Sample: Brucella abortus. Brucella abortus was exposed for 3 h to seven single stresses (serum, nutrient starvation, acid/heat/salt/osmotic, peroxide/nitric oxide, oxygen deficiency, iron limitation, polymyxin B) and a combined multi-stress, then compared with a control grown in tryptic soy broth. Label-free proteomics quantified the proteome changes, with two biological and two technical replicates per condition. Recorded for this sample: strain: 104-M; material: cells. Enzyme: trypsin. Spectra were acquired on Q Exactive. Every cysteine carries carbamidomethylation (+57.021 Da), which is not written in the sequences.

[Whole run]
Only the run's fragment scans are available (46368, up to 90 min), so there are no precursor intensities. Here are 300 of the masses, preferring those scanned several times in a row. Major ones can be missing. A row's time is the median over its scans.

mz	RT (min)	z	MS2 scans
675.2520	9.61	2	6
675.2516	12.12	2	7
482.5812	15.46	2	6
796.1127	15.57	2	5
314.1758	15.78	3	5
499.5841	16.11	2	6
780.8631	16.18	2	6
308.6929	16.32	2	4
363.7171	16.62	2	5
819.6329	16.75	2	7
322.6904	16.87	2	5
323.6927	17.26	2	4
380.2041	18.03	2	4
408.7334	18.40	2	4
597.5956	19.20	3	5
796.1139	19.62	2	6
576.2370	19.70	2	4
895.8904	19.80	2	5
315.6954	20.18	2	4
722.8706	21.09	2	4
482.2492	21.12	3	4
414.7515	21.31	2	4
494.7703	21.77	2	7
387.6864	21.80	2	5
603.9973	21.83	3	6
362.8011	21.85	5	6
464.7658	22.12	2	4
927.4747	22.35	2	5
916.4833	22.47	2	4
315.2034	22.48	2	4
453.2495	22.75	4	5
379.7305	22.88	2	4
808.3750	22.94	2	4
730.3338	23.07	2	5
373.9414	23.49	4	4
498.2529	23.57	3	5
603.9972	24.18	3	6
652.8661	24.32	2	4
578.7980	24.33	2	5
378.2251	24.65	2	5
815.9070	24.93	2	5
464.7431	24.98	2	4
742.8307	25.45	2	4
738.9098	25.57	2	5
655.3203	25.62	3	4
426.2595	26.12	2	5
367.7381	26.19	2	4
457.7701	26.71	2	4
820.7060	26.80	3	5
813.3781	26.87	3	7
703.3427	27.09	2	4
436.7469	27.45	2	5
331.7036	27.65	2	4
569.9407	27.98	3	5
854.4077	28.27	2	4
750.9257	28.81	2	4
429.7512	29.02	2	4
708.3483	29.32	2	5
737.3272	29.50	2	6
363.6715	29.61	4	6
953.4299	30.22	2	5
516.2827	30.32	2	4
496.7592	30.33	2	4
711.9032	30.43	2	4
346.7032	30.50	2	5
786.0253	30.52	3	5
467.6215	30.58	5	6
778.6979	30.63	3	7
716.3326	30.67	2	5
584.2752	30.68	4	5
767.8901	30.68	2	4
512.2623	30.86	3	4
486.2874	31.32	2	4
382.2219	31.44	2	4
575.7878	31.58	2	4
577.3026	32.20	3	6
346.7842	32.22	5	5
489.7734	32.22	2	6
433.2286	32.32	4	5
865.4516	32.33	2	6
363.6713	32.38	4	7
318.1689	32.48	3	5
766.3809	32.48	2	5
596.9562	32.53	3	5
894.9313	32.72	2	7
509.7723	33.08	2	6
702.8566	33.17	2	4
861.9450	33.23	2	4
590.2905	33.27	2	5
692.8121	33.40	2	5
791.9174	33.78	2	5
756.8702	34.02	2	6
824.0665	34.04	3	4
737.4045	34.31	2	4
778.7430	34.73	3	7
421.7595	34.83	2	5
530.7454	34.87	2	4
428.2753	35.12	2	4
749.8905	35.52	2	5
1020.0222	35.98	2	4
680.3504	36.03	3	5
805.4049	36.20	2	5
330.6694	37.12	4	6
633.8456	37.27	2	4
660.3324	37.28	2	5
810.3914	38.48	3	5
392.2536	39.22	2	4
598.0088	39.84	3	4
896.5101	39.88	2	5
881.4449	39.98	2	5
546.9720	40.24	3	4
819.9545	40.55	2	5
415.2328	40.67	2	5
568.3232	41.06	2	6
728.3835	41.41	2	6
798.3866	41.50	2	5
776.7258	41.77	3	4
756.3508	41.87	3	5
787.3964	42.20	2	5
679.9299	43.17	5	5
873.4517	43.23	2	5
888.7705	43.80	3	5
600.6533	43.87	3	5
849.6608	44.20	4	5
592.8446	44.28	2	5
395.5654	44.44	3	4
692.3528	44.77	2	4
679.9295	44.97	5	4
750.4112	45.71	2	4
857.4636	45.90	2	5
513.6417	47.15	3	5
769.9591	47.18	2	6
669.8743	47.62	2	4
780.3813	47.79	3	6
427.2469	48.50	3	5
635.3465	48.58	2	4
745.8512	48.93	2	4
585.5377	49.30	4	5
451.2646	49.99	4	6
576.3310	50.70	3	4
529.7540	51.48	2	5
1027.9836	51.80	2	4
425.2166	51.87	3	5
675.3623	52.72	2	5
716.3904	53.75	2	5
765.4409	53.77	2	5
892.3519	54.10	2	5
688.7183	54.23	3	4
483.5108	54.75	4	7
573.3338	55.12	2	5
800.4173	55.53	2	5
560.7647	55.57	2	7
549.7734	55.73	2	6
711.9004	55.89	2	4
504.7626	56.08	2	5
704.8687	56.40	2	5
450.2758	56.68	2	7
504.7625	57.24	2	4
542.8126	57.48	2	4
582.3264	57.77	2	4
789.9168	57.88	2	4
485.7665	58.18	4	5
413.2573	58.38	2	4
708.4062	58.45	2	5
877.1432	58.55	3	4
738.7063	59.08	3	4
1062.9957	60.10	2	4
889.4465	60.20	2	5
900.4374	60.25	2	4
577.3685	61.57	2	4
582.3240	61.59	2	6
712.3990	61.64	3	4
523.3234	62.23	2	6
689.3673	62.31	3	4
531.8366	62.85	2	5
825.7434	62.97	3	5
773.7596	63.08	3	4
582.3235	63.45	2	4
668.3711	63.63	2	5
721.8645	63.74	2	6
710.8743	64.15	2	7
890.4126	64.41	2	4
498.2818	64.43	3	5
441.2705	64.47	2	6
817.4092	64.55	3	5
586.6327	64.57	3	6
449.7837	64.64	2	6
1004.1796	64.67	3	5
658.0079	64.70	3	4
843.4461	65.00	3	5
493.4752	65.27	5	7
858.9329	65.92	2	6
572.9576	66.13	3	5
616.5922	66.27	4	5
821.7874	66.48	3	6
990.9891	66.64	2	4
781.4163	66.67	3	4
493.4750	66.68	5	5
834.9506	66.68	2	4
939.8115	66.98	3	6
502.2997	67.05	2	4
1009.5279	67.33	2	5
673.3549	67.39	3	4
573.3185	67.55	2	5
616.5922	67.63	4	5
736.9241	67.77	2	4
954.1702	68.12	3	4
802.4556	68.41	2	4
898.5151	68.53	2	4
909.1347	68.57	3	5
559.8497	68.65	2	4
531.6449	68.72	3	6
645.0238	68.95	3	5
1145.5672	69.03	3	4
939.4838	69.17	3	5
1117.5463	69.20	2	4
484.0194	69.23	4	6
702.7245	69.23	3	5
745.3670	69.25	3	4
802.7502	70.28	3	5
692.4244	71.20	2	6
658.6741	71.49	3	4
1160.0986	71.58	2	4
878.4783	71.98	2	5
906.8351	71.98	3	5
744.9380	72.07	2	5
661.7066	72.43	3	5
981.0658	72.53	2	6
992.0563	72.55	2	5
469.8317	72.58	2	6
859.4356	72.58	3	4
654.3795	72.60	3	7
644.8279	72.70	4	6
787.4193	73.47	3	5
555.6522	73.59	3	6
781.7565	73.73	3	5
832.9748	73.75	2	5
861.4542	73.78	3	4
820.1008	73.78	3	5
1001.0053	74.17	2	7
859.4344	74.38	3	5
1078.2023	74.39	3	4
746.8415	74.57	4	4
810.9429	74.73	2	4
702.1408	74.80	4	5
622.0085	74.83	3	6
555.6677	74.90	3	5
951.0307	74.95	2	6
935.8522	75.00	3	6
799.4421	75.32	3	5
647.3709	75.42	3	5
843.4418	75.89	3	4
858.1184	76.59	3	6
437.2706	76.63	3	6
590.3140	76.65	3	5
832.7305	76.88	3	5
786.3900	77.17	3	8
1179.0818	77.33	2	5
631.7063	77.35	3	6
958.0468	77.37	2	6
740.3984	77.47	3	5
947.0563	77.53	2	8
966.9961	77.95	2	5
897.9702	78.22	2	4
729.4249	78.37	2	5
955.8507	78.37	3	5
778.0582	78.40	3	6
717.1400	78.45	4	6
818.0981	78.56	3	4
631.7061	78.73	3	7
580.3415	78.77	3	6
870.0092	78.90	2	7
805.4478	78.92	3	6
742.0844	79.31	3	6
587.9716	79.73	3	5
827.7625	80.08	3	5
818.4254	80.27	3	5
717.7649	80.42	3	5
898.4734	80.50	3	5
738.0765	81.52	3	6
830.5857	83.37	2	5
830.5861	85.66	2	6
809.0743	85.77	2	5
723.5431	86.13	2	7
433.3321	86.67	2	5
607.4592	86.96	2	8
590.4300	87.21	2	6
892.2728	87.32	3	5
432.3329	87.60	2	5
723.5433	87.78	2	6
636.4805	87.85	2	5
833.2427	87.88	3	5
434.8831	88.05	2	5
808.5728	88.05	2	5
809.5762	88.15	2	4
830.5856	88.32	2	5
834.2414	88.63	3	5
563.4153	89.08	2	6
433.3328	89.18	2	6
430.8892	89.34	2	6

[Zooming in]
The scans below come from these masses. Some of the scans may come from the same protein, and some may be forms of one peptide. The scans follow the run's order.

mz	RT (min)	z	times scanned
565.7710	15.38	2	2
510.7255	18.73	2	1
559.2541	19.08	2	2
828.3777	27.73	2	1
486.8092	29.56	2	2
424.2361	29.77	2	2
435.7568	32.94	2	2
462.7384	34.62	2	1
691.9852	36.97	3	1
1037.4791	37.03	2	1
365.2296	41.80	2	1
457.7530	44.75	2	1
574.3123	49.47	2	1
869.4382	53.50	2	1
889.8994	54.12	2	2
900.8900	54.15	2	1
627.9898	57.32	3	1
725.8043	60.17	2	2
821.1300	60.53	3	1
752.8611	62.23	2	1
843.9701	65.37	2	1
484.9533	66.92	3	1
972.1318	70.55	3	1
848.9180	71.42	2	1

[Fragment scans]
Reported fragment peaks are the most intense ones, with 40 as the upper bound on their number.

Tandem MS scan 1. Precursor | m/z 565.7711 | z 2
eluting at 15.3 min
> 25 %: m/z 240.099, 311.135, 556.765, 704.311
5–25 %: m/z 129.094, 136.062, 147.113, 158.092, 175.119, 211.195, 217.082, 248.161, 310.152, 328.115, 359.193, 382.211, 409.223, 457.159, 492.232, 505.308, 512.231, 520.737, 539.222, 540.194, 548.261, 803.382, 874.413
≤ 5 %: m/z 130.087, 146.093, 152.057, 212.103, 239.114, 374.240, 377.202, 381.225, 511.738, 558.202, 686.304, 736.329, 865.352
Peak assignments: 130.087 y1-NH3 | 147.113 y1 | 239.114 b2-H2O | 240.099 b2-NH3 | 248.161 y2 | 310.152 b3-H2O | 311.135 b3-NH3 | 328.115 PDD internal | 359.193 y3-H2O | 377.202 y3 | 409.223 b4-H2O | 457.159 PDDE internal | 492.232 y4 | 556.765 parent-H2O 2+ | 558.202 PDDET internal | 686.304 y6-H2O | 704.311 y6 | 736.329 b7-H2O | 803.382 y7 | 874.413 y8
Leading candidate: QQAVPDDETK
Assignment confidence: 0.99
Protein: Cell envelope integrity protein EipB (eipB, Q2YRJ0)

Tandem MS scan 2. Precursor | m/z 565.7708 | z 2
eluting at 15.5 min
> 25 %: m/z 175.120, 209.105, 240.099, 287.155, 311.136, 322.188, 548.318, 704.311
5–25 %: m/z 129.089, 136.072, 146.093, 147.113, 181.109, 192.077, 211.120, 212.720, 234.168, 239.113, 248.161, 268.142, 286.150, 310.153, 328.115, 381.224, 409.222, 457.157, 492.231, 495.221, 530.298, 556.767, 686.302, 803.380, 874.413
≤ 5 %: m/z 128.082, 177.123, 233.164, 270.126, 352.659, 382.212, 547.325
Same precursor as scan 1 and at about the same time. The peaks in common include that scan's y1, y2, y4, y6, y7 and y8.
Peak assignments: 147.113 y1 | 239.113 b2-H2O | 240.099 b2-NH3 | 248.161 y2 | 310.153 b3-H2O | 311.136 b3-NH3 | 328.115 PDD internal | 352.659 y6 2+ | 409.222 b4-H2O | 457.157 PDDE internal | 492.231 y4 | 556.767 parent-H2O 2+ | 686.302 y6-H2O | 704.311 y6 | 803.380 y7 | 874.413 y8
Leading candidate: QQAVPDDETK
Assignment confidence: 0.99
Protein: Cell envelope integrity protein EipB (eipB, Q2YRJ0)

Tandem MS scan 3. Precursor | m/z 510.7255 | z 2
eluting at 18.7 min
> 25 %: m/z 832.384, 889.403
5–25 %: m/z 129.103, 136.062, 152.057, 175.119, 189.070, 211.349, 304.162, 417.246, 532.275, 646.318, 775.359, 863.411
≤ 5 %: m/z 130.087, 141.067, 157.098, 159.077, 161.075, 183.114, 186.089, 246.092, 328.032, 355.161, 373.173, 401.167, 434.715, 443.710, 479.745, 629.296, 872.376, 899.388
Peak assignments: 161.075 a2 | 175.119 y1 | 189.070 b2 | 246.092 b3 | 304.162 y2 | 417.246 y3 | 532.275 y4 | 629.296 y5-NH3 | 646.318 y5 | 775.359 y6 | 832.384 y7 | 872.376 y8-NH3 | 889.403 y8
Leading candidate: MGGENDIER
Assignment confidence: 0.99
Protein: Dipeptide epimerase (BruAb1_1023, Q57DB1)

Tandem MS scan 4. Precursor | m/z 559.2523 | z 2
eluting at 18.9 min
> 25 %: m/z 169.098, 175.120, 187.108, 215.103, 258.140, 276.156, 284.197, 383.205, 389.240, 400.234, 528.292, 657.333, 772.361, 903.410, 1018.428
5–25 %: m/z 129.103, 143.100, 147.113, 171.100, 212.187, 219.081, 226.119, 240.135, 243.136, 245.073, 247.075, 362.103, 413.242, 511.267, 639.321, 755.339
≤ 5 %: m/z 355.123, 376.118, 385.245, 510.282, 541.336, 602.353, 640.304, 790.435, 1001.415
Peak assignments: 175.120 y1 | 187.108 a2 | 215.103 b2 | 219.081 DM-CO internal | 226.119 QP internal | 247.075 DM internal | 362.103 DMD internal | 376.118 MDE internal | 383.205 y3-NH3 | 400.234 y3 | 510.282 y4-H2O | 511.267 y4-NH3 | 528.292 y4 | 639.321 y5-H2O | 640.304 y5-NH3 | 657.333 y5 | 755.339 y6-NH3 | 772.361 y6 | 903.410 y7 | 1001.415 y8-NH3 | 1018.428 y8
Leading candidate: VDMDEQPQR
Assignment confidence: 0.99
Protein: Cell envelope integrity protein EipB (eipB, Q2YRJ0)

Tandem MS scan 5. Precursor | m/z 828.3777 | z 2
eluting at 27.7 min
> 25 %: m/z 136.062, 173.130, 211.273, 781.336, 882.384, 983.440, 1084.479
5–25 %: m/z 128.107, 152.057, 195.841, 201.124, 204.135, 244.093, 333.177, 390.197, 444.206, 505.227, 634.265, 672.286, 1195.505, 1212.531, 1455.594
Peak assignments: 173.130 a2 | 201.124 b2 | 204.135 y2 | 244.093 DQ internal | 390.197 y4 | 444.206 b4 | 505.227 y5 | 634.265 y6 | 781.336 y7 | 882.384 y8 | 983.440 y9 | 1084.479 y10 | 1195.505 y11-NH3 | 1212.531 y11
Leading candidate: VTDQQTTTFEDADGK
Assignment confidence: 0.99
Protein: Cell envelope integrity protein EipB (eipB, Q2YRJ0)

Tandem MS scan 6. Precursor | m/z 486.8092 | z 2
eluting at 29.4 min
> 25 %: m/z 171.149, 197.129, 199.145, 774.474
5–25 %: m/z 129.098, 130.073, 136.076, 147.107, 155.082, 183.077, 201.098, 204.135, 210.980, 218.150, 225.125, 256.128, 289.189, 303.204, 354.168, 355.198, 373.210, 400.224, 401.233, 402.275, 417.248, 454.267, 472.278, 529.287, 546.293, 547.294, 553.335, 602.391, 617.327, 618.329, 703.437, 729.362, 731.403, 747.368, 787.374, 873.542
Peak assignments: 171.149 a2 | 199.145 b2 | 204.135 y2 | 303.204 y3 | 373.210 VATT internal | 402.275 y4 | 454.267 b5-H2O | 472.278 b5 | 553.335 b6-H2O | 602.391 y6 | 703.437 y7 | 774.474 y8 | 873.542 y9
Leading candidate: VVATTVVVGK
Assignment confidence: 0.99
Protein: Cell envelope integrity protein EipB (eipB, Q2YRJ0)

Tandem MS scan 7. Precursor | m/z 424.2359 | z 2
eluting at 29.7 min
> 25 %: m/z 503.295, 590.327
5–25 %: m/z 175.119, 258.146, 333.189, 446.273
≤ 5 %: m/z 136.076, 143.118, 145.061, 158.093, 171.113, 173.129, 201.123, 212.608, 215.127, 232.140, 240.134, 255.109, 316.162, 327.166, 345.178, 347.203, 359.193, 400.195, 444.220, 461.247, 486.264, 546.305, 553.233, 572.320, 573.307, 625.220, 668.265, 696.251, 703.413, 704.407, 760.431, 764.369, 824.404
Peak assignments: 143.118 GI-CO internal | 145.061 b2 | 158.093 y1-NH3 | 171.113 GI internal | 173.129 IS-CO internal | 175.119 y1 | 201.123 IS internal | 215.127 y4-NH3 2+ | 232.140 y2 | 240.134 b3-H2O | 258.146 b3 | 316.162 y3-NH3 | 327.166 b4-H2O | 333.189 y3 | 345.178 b4 | 359.193 SGLT internal | 446.273 y4 | 486.264 y5-NH3 | 503.295 y5 | 572.320 y6-H2O | 590.327 y6 | 703.413 y7 | 760.431 y8
Leading candidate: SGISGLTGR
Assignment confidence: 0.99
Protein: Cell envelope integrity protein EipB (eipB, Q2YRJ0)

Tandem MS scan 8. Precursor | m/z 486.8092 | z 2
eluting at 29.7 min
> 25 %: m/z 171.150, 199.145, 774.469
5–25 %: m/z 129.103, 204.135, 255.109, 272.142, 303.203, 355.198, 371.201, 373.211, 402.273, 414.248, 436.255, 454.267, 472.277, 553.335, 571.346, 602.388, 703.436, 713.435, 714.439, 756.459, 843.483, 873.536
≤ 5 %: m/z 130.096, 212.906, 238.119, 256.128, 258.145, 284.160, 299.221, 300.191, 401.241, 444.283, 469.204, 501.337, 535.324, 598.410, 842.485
Same precursor as scan 6 and at about the same time. Recurring here: that scan's b5, y2, y3, y4, y6, y7, y8 and y9.
Peak assignments: 129.103 y1-H2O | 171.150 a2 | 199.145 b2 | 204.135 y2 | 300.191 TVV internal | 303.203 y3 | 373.211 VATT internal | 401.241 TTVV internal | 402.273 y4 | 444.283 a5 | 454.267 b5-H2O | 472.277 b5 | 501.337 y5 | 553.335 b6-H2O | 571.346 b6 | 602.388 y6 | 703.436 y7 | 756.459 y8-H2O | 774.469 y8 | 873.536 y9
Leading candidate: VVATTVVVGK
Assignment confidence: 0.99
Protein: Cell envelope integrity protein EipB (eipB, Q2YRJ0)

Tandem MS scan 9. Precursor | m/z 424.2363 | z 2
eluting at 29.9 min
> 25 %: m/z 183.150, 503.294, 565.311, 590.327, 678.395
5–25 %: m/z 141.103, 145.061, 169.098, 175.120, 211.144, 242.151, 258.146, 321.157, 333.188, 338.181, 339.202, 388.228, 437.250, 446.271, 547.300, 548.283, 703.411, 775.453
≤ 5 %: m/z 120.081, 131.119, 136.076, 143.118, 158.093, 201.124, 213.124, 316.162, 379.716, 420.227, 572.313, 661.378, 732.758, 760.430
Same precursor as scan 7 and at about the same time. Shared peaks include that scan's b3, y1, y3, y4, y5, y6, y7 and y8.
Peak assignments: 145.061 b2 | 158.093 y1-NH3 | 175.120 y1 | 258.146 b3 | 316.162 y3-NH3 | 333.188 y3 | 446.271 y4 | 503.294 y5 | 572.313 y6-H2O | 590.327 y6 | 703.411 y7 | 760.430 y8
Leading candidate: SGISGLTGR
Assignment confidence: 0.99
Protein: Cell envelope integrity protein EipB (eipB, Q2YRJ0)

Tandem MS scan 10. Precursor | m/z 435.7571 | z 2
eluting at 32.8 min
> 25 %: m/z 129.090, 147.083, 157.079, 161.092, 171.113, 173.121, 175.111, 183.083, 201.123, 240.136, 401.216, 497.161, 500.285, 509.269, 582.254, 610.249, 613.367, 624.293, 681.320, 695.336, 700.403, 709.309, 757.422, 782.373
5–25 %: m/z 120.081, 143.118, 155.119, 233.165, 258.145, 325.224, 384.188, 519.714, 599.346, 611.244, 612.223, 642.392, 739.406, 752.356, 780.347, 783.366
Peak assignments: none
Leading candidate: none found

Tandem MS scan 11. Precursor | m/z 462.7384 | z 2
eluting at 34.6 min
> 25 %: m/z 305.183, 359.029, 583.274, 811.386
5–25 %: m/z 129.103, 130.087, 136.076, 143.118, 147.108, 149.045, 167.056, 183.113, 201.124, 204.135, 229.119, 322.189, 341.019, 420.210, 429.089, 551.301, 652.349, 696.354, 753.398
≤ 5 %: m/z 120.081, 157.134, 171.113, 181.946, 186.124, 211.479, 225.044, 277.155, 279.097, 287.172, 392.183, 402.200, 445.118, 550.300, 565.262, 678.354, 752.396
Peak assignments: 129.103 y1-H2O | 130.087 y1-NH3 | 136.076 immonium Y | 186.124 y2-H2O | 201.124 a2 | 204.135 y2 | 229.119 b2 | 277.155 IY internal | 279.097 YD internal | 287.172 y3-H2O | 305.183 y3 | 392.183 DIY internal | 402.200 y4-H2O | 420.210 y4 | 565.262 y5-H2O | 583.274 y5 | 678.354 y6-H2O | 696.354 y6 | 811.386 y7
Leading candidate: LDIYDTGK
Assignment confidence: 0.99
Protein: Cell envelope integrity protein EipB (eipB, Q2YRJ0)

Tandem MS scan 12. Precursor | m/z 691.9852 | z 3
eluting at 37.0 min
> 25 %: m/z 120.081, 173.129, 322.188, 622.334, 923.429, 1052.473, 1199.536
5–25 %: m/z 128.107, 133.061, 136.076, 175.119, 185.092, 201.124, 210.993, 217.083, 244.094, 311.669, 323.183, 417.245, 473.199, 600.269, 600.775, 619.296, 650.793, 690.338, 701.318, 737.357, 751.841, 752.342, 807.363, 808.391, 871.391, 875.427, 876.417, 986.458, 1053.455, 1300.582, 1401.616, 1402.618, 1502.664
Against scan 5, this peptide measures about 418.19 Da heavier. The peaks in common include that scan's b2. Shifted by that mass: scan 5's y2 to 622.334 (y5 here), y4 to 808.391 (y7 here), y5 to 923.429 (y8 here), y6 to 1052.473 (y9 here), y7 to 1199.536 (y10 here).
Peak assignments: 120.081 immonium F | 173.129 a2 | 175.119 y1 | 201.124 b2 | 217.083 TD internal | 244.094 DQ internal | 311.669 y5 2+ | 322.188 y2 | 473.199 TDQQ internal | 600.269 y10 2+ | 600.775 y10 2+ isotope | 622.334 y5 | 650.793 y11 2+ | 701.318 y12 2+ | 737.357 y6 | 751.841 y13 2+ | 752.342 y13 2+ isotope | 807.363 y14-NH3 2+ | 808.391 y7 | 871.391 y15-NH3 2+ | 923.429 y8 | 1052.473 y9 | 1199.536 y10 | 1300.582 y11 | 1401.616 y12 | 1402.618 y12 isotope | 1502.664 y13
Leading candidate: VTDQQTTTFEDADGKDFR
Assignment confidence: 0.99
Protein: Cell envelope integrity protein EipB (eipB, Q2YRJ0)

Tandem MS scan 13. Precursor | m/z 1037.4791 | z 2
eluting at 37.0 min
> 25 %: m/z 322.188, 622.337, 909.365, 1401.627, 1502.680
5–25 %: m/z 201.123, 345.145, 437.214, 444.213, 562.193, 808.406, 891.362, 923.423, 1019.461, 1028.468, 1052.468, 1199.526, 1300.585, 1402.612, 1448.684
Same neutral mass as scan 12, in a different charge state and at about the same time. Recurring here: that scan's y5, y7, y8, y9, y10, y11, y12 and y13.
Peak assignments: 201.123 b2 | 322.188 y2 | 437.214 y3 | 444.213 b4 | 622.337 y5 | 808.406 y7 | 923.423 y8 | 1028.468 parent-H2O 2+ | 1052.468 y9 | 1199.526 y10 | 1300.585 y11 | 1401.627 y12 | 1502.680 y13
Leading candidate: VTDQQTTTFEDADGKDFR
Assignment confidence: 0.99
Protein: Cell envelope integrity protein EipB (eipB, Q2YRJ0)

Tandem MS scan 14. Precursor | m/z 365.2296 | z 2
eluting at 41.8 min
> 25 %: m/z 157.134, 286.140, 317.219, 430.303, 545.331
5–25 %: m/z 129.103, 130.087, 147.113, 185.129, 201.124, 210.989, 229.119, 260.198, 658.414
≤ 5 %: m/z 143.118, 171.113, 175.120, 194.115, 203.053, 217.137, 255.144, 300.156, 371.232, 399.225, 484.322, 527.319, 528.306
Peak assignments: 129.103 y1-H2O | 130.087 y1-NH3 | 143.118 LG-CO internal | 147.113 y1 | 157.134 a2 | 171.113 LG internal | 185.129 b2 | 201.124 ID-CO internal | 229.119 ID internal | 260.198 y2 | 286.140 DLG internal | 300.156 b3 | 317.219 y3 | 399.225 IDLG internal | 430.303 y4 | 527.319 y5-H2O | 528.306 y5-NH3 | 545.331 y5 | 658.414 y6
Leading candidate: AIDLGLK
Assignment confidence: 0.99
Protein: Dipeptide epimerase (BruAb1_1023, Q57DB1)

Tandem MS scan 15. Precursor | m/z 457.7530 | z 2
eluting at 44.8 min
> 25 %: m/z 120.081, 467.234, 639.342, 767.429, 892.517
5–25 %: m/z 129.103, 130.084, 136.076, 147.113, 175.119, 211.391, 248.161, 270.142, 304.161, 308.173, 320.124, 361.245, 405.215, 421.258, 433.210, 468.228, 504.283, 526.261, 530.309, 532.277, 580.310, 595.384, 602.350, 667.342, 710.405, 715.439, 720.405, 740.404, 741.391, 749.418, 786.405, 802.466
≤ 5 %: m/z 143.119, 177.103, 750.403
Peak assignments: none
Leading candidate: none found

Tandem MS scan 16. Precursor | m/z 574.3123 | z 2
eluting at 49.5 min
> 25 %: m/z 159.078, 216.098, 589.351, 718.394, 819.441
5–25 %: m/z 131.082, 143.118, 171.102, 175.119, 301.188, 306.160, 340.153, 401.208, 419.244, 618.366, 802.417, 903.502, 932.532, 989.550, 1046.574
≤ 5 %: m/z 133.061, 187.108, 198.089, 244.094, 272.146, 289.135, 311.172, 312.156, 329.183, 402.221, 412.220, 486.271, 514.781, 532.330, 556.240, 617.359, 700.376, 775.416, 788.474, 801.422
Peak assignments: 131.082 a2 | 159.078 b2 | 175.119 y1 | 198.089 b3-H2O | 216.098 b3 | 289.135 y2-NH3 | 301.188 a4 | 306.160 y2 | 311.172 b4-H2O | 329.183 b4 | 402.221 y3-NH3 | 412.220 b5-H2O | 419.244 y3 | 486.271 y9-H2O 2+ | 514.781 y10-H2O 2+ | 532.330 y4 | 589.351 y5 | 718.394 y6 | 802.417 y7-NH3 | 819.441 y7 | 932.532 y8 | 989.550 y9 | 1046.574 y10
Leading candidate: TGGLTEGLIMR
Assignment confidence: 0.99
Protein: Dipeptide epimerase (BruAb1_1023, Q57DB1)

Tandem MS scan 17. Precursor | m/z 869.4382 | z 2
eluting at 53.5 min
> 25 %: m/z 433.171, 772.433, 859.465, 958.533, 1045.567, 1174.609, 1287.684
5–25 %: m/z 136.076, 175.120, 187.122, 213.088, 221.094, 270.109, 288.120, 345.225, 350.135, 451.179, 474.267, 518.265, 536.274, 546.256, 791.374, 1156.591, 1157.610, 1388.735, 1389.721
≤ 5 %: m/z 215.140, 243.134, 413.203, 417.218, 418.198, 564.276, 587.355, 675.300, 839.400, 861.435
Peak assignments: 136.076 immonium Y | 175.120 y1 | 215.140 TI internal | 221.094 b2 | 243.134 IE internal | 270.109 GET-H2O internal | 288.120 GET internal | 345.225 y3 | 350.135 b3 | 433.171 b4-H2O | 451.179 b4 | 474.267 y4 | 536.274 a5 | 546.256 b5-H2O | 564.276 b5 | 587.355 y5 | 675.300 b6-H2O | 772.433 y7 | 859.465 y8 | 958.533 y9 | 1045.567 y10 | 1156.591 y11-H2O | 1174.609 y11 | 1287.684 y12 | 1388.735 y13
Leading candidate: YGETIESVSGQIEAVR
Assignment confidence: 0.99
Protein: Dipeptide epimerase (BruAb1_1023, Q57DB1)

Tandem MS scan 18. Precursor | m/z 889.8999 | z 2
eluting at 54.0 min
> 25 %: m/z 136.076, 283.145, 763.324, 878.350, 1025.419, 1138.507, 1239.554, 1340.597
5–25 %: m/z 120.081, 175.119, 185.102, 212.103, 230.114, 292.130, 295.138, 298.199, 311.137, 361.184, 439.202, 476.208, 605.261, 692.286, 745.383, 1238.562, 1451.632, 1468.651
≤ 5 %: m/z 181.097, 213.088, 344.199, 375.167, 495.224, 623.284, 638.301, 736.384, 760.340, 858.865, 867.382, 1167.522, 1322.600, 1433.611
Peak assignments: 120.081 immonium F | 136.076 immonium Y | 175.119 y1 | 212.103 QT-H2O internal | 230.114 QT internal | 283.145 a2 | 292.130 YQ internal | 311.137 b2 | 361.184 y3 | 439.202 b3 | 476.208 y4 | 605.261 y5 | 623.284 b5-H2O | 692.286 y6 | 763.324 y7 | 878.350 y8 | 1025.419 y9 | 1138.507 y10 | 1239.554 y11 | 1322.600 y12-H2O | 1340.597 y12 | 1451.632 y13-NH3 | 1468.651 y13
Leading candidate: FYQTTLFDASEDADR
Assignment confidence: 0.99
Protein: Cell envelope integrity protein EipB (eipB, Q2YRJ0)

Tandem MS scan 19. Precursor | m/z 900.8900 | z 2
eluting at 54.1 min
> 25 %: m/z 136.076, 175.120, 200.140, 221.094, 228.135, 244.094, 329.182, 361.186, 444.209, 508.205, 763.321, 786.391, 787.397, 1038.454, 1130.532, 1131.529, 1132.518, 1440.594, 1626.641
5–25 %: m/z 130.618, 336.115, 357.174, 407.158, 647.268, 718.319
Peak assignments: none
Leading candidate: not identified

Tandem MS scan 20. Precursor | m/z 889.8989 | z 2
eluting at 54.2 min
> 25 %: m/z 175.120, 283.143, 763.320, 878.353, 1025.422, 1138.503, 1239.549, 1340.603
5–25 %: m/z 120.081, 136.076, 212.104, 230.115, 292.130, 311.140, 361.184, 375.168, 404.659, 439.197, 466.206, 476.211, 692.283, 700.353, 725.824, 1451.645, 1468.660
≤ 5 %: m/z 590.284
The same precursor as scan 18 and at about the same time. Shared peaks include that scan's y6, y7, y8, y9, y10, y11, y12 and y13.
Peak assignments: 120.081 immonium F | 136.076 immonium Y | 175.120 y1 | 212.104 QT-H2O internal | 230.115 QT internal | 283.143 a2 | 292.130 YQ internal | 311.140 b2 | 361.184 y3 | 439.197 b3 | 476.211 y4 | 692.283 y6 | 725.824 y13-H2O 2+ | 763.320 y7 | 878.353 y8 | 1025.422 y9 | 1138.503 y10 | 1239.549 y11 | 1340.603 y12 | 1451.645 y13-NH3 | 1468.660 y13
Leading candidate: FYQTTLFDASEDADR
Assignment confidence: 0.99
Protein: Cell envelope integrity protein EipB (eipB, Q2YRJ0)

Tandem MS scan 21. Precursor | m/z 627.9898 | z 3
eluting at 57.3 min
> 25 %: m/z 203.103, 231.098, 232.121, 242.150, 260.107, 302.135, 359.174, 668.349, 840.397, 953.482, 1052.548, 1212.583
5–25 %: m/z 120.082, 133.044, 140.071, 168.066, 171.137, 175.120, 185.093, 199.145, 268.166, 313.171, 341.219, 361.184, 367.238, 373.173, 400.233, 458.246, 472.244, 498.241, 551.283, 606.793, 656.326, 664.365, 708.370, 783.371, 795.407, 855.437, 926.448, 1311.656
Peak assignments: 133.044 immonium C(cam) | 175.120 y1 | 199.145 VV internal | 203.103 a2 | 231.098 b2 | 242.150 AAV internal | 260.107 VC internal | 302.135 b3 | 341.219 AAVV internal | 359.174 VVC internal | 361.184 y3 | 373.173 b4 | 458.246 VVVC internal | 472.244 b5 | 498.241 y4 | 606.793 y11 2+ | 656.326 y12 2+ | 668.349 y6 | 783.371 y7 | 840.397 y8 | 953.482 y9 | 1052.548 y10 | 1212.583 y11 | 1311.656 y12
Leading candidate: TEAAVVVCVIGDGIHEGR
Assignment confidence: 0.99
Protein: Dipeptide epimerase (BruAb1_1023, Q57DB1)
Another precursor seems to contribute: DNTMMLFADAK, charge 2, m/z 628.79; its peaks: 551.283 y5 | 664.365 y6 | 795.407 y7 | 926.448 y8

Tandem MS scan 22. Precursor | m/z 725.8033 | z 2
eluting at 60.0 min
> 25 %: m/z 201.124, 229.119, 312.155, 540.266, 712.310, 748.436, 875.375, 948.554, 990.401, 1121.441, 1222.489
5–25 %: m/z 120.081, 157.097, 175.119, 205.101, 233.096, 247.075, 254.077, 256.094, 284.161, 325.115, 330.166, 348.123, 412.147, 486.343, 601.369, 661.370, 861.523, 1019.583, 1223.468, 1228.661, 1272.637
Peak assignments: 120.081 immonium F | 175.119 y1 | 201.124 a2 | 205.101 TM-CO internal | 229.119 b2 | 233.096 TM internal | 247.075 MD internal | 312.155 b3-H2O | 330.166 b3 | 348.123 TMD internal | 540.266 y4 | 712.310 y6 | 875.375 y7 | 990.401 y8 | 1121.441 y9 | 1222.489 y10
Leading candidate: DLTMDYGDFSMR
Assignment confidence: 0.99
Protein: Cell envelope integrity protein EipB (eipB, Q2YRJ0)

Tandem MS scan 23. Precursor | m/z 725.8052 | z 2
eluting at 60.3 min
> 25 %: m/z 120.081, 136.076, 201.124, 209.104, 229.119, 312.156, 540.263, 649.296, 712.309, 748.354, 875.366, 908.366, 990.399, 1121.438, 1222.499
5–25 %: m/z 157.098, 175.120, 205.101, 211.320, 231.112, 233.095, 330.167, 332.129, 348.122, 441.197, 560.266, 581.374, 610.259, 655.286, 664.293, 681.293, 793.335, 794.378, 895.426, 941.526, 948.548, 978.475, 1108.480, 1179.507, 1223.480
Same precursor as scan 22 and at about the same time. Recurring here: that scan's b3, y1, y4, y6, y7, y8, y9 and y10.
Peak assignments: 120.081 immonium F | 136.076 immonium Y | 175.120 y1 | 201.124 a2 | 205.101 TM-CO internal | 229.119 b2 | 233.095 TM internal | 312.156 b3-H2O | 330.167 b3 | 348.122 TMD internal | 540.263 y4 | 655.286 y5 | 712.309 y6 | 875.366 y7 | 990.399 y8 | 1121.438 y9 | 1222.499 y10
Leading candidate: DLTMDYGDFSMR
Assignment confidence: 0.99
Protein: Cell envelope integrity protein EipB (eipB, Q2YRJ0)
Another precursor seems to contribute: GTHDAQALYSFLTAHPTSNAA, charge 3, m/z 725.02; its peaks: 560.266 y6 | 610.259 b6 | 681.293 b7 | 794.378 b8

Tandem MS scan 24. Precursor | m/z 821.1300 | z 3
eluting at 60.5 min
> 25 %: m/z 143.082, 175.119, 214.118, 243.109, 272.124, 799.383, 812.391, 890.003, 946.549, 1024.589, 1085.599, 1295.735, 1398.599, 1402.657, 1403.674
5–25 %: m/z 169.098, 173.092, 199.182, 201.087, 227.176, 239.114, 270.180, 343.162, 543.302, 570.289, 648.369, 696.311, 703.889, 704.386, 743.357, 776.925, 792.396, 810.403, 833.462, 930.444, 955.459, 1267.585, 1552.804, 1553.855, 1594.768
Peak assignments: 143.082 b2 | 169.098 PA internal | 173.092 AE-CO internal | 175.119 y1 | 199.182 IL-CO internal | 201.087 AE internal | 214.118 b3 | 227.176 IL internal | 270.180 GVI internal | 272.124 AAE internal | 343.162 b4 | 543.302 y10 2+ | 570.289 b7 | 648.369 y12 2+ | 703.889 y13-NH3 2+ | 704.386 y13-NH3 2+ isotope | 776.925 y14 2+ | 833.462 y15 2+ | 890.003 y16 2+ | 946.549 y17 2+ | 1024.589 y19 2+ | 1085.599 y10 | 1295.735 y12
Leading candidate: AAAEAGVILIEQPLPAGKDEILSR
Assignment confidence: 0.90
Protein: Dipeptide epimerase (BruAb1_1023, Q57DB1)

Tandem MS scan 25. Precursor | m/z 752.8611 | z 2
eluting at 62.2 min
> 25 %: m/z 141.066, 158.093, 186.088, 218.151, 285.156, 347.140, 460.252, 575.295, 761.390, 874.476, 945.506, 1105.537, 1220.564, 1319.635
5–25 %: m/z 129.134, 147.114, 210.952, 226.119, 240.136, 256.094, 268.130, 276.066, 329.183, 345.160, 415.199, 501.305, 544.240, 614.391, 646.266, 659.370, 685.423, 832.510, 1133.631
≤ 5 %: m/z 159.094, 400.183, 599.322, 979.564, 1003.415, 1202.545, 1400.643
Peak assignments: 147.114 y1 | 158.093 a2 | 159.094 immonium W | 186.088 b2 | 218.151 y2 | 268.130 b3-NH3 | 276.066 DC internal | 285.156 b3 | 329.183 y3-H2O | 345.160 CAL internal | 400.183 b4 | 415.199 LWD internal | 544.240 WDLE internal | 761.390 y6 | 874.476 y7 | 945.506 y8 | 1105.537 y9 | 1202.545 y10-H2O | 1220.564 y10 | 1319.635 y11
Leading candidate: NAVDCALWDLEAK
Assignment confidence: 0.99
Protein: Dipeptide epimerase (BruAb1_1023, Q57DB1)

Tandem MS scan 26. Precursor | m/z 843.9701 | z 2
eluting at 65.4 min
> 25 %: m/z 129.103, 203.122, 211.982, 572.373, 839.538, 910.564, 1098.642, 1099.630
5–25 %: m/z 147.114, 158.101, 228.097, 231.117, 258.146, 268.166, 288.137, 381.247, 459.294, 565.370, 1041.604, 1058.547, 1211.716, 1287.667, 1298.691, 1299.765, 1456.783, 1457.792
Peak assignments: 129.103 y1-H2O | 147.114 y1 | 203.122 a2 | 231.117 b2 | 258.146 y2-NH3 | 268.166 PAV internal | 288.137 b3 | 381.247 PAVL internal | 459.294 y4 | 565.370 PAVLLA internal | 572.373 y5 | 839.538 y8 | 910.564 y9 | 1041.604 y10 | 1098.642 y11 | 1211.716 y12
Leading candidate: MVGTSLGMAPAVLLAQK
Assignment confidence: 0.99
Protein: Dipeptide epimerase (BruAb1_1023, Q57DB1)

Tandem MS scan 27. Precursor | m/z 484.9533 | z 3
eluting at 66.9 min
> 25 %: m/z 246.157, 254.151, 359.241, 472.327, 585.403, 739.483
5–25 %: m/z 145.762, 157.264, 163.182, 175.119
Peak assignments: 175.119 y1 | 246.157 y2 | 254.151 b3-H2O | 359.241 y3 | 472.327 y4 | 739.483 y7
Leading candidate: ATVVDLDGPLLLAR
Assignment confidence: 0.90
Protein: Dipeptide epimerase (BruAb1_1023, Q57DB1)

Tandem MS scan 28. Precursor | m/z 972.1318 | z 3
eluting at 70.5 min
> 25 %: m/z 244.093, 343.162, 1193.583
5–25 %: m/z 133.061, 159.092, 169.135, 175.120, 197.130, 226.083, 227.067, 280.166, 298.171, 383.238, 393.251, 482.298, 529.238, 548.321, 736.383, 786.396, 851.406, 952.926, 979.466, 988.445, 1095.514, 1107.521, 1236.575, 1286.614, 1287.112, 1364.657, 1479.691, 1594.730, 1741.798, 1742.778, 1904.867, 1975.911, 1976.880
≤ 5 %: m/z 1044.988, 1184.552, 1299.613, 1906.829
Peak assignments: 159.092 immonium W | 169.135 PV-CO internal | 175.120 y1 | 197.130 PV internal | 226.083 b2-H2O | 227.067 b2-NH3 | 244.093 b2 | 343.162 b3 | 482.298 PVTIA internal | 529.238 b4 | 548.321 y4 | 736.383 y6 | 851.406 y7 | 952.926 y15 2+ | 979.466 y8 | 988.445 y16 2+ | 1044.988 y17 2+ | 1095.514 y18 2+ | 1107.521 y9 | 1184.552 y20-H2O 2+ | 1193.583 y20 2+ | 1236.575 y10 | 1286.614 y21 2+ | 1287.112 y21 2+ isotope | 1364.657 y11 | 1479.691 y12 | 1594.730 y13 | 1741.798 y14 | 1904.867 y15 | 1975.911 y16
Leading candidate: DQVWPVTIAYFDDKEQQDGMPIYR
Assignment confidence: 0.99
Protein: Cell envelope integrity protein EipB (eipB, Q2YRJ0)

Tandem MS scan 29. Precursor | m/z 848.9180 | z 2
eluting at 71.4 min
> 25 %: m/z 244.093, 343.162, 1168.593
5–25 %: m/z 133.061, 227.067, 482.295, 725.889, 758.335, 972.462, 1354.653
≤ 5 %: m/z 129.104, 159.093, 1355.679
Peak assignments: 129.104 y1-H2O | 159.093 immonium W | 227.067 b2-NH3 | 244.093 b2 | 343.162 b3 | 482.295 PVTIA internal | 758.335 y6 | 972.462 y8 | 1168.593 y10 | 1354.653 y11
Leading candidate: DQVWPVTIAYFDDK
Assignment confidence: 0.90
Protein: Cell envelope integrity protein EipB (eipB, Q2YRJ0)

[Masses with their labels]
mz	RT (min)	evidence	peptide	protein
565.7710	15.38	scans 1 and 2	QQAVPDDETK	eipB
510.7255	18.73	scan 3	MGGENDIER	Dipeptide epimerase (Q57DB1)
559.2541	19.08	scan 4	VDMDEQPQR	eipB
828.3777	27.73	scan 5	VTDQQTTTFEDADGK	eipB
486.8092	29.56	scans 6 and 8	VVATTVVVGK	eipB
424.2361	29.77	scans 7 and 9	SGISGLTGR	eipB
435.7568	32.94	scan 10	unassigned	-
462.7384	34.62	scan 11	LDIYDTGK	eipB
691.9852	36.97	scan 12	VTDQQTTTFEDADGKDFR	eipB
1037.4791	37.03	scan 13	VTDQQTTTFEDADGKDFR	eipB
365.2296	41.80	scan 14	AIDLGLK	Dipeptide epimerase (Q57DB1)
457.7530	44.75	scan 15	unassigned	-
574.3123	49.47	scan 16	TGGLTEGLIMR	Dipeptide epimerase (Q57DB1)
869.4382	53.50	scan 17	YGETIESVSGQIEAVR	Dipeptide epimerase (Q57DB1)
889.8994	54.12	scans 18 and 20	FYQTTLFDASEDADR	eipB
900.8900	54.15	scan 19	unassigned	-
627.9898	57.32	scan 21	TEAAVVVCVIGDGIHEGR	Dipeptide epimerase (Q57DB1)
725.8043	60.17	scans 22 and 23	DLTMDYGDFSMR	eipB
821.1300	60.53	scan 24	AAAEAGVILIEQPLPAGKDEILSR	Dipeptide epimerase (Q57DB1)
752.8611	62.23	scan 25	NAVDCALWDLEAK	Dipeptide epimerase (Q57DB1)
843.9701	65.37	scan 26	MVGTSLGMAPAVLLAQK	Dipeptide epimerase (Q57DB1)
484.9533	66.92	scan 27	ATVVDLDGPLLLAR	Dipeptide epimerase (Q57DB1)
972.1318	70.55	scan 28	DQVWPVTIAYFDDKEQQDGMPIYR	eipB
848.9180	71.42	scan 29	DQVWPVTIAYFDDK	eipB

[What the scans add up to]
- Scans 1, 2, 4, 5, 6, 7, 8, 9, 11, 12, 13, 18, 20, 22, 23, 28 and 29: 11 peptides of Cell envelope integrity protein EipB (eipB, Q2YRJ0). These scans cover residues 51-59, 82-108, 171-205, 213-236, 249-260 and 266-273 of its 280 residues.
- Scans 3, 14, 16, 17, 21, 24, 25, 26 and 27: 9 peptides of Dipeptide epimerase (BruAb1_1023, Q57DB1). These scans cover residues 26-43, 52-67, 90-102, 150-158, 190-213, 249-259, 262-268 and 274-304 of its 326 residues.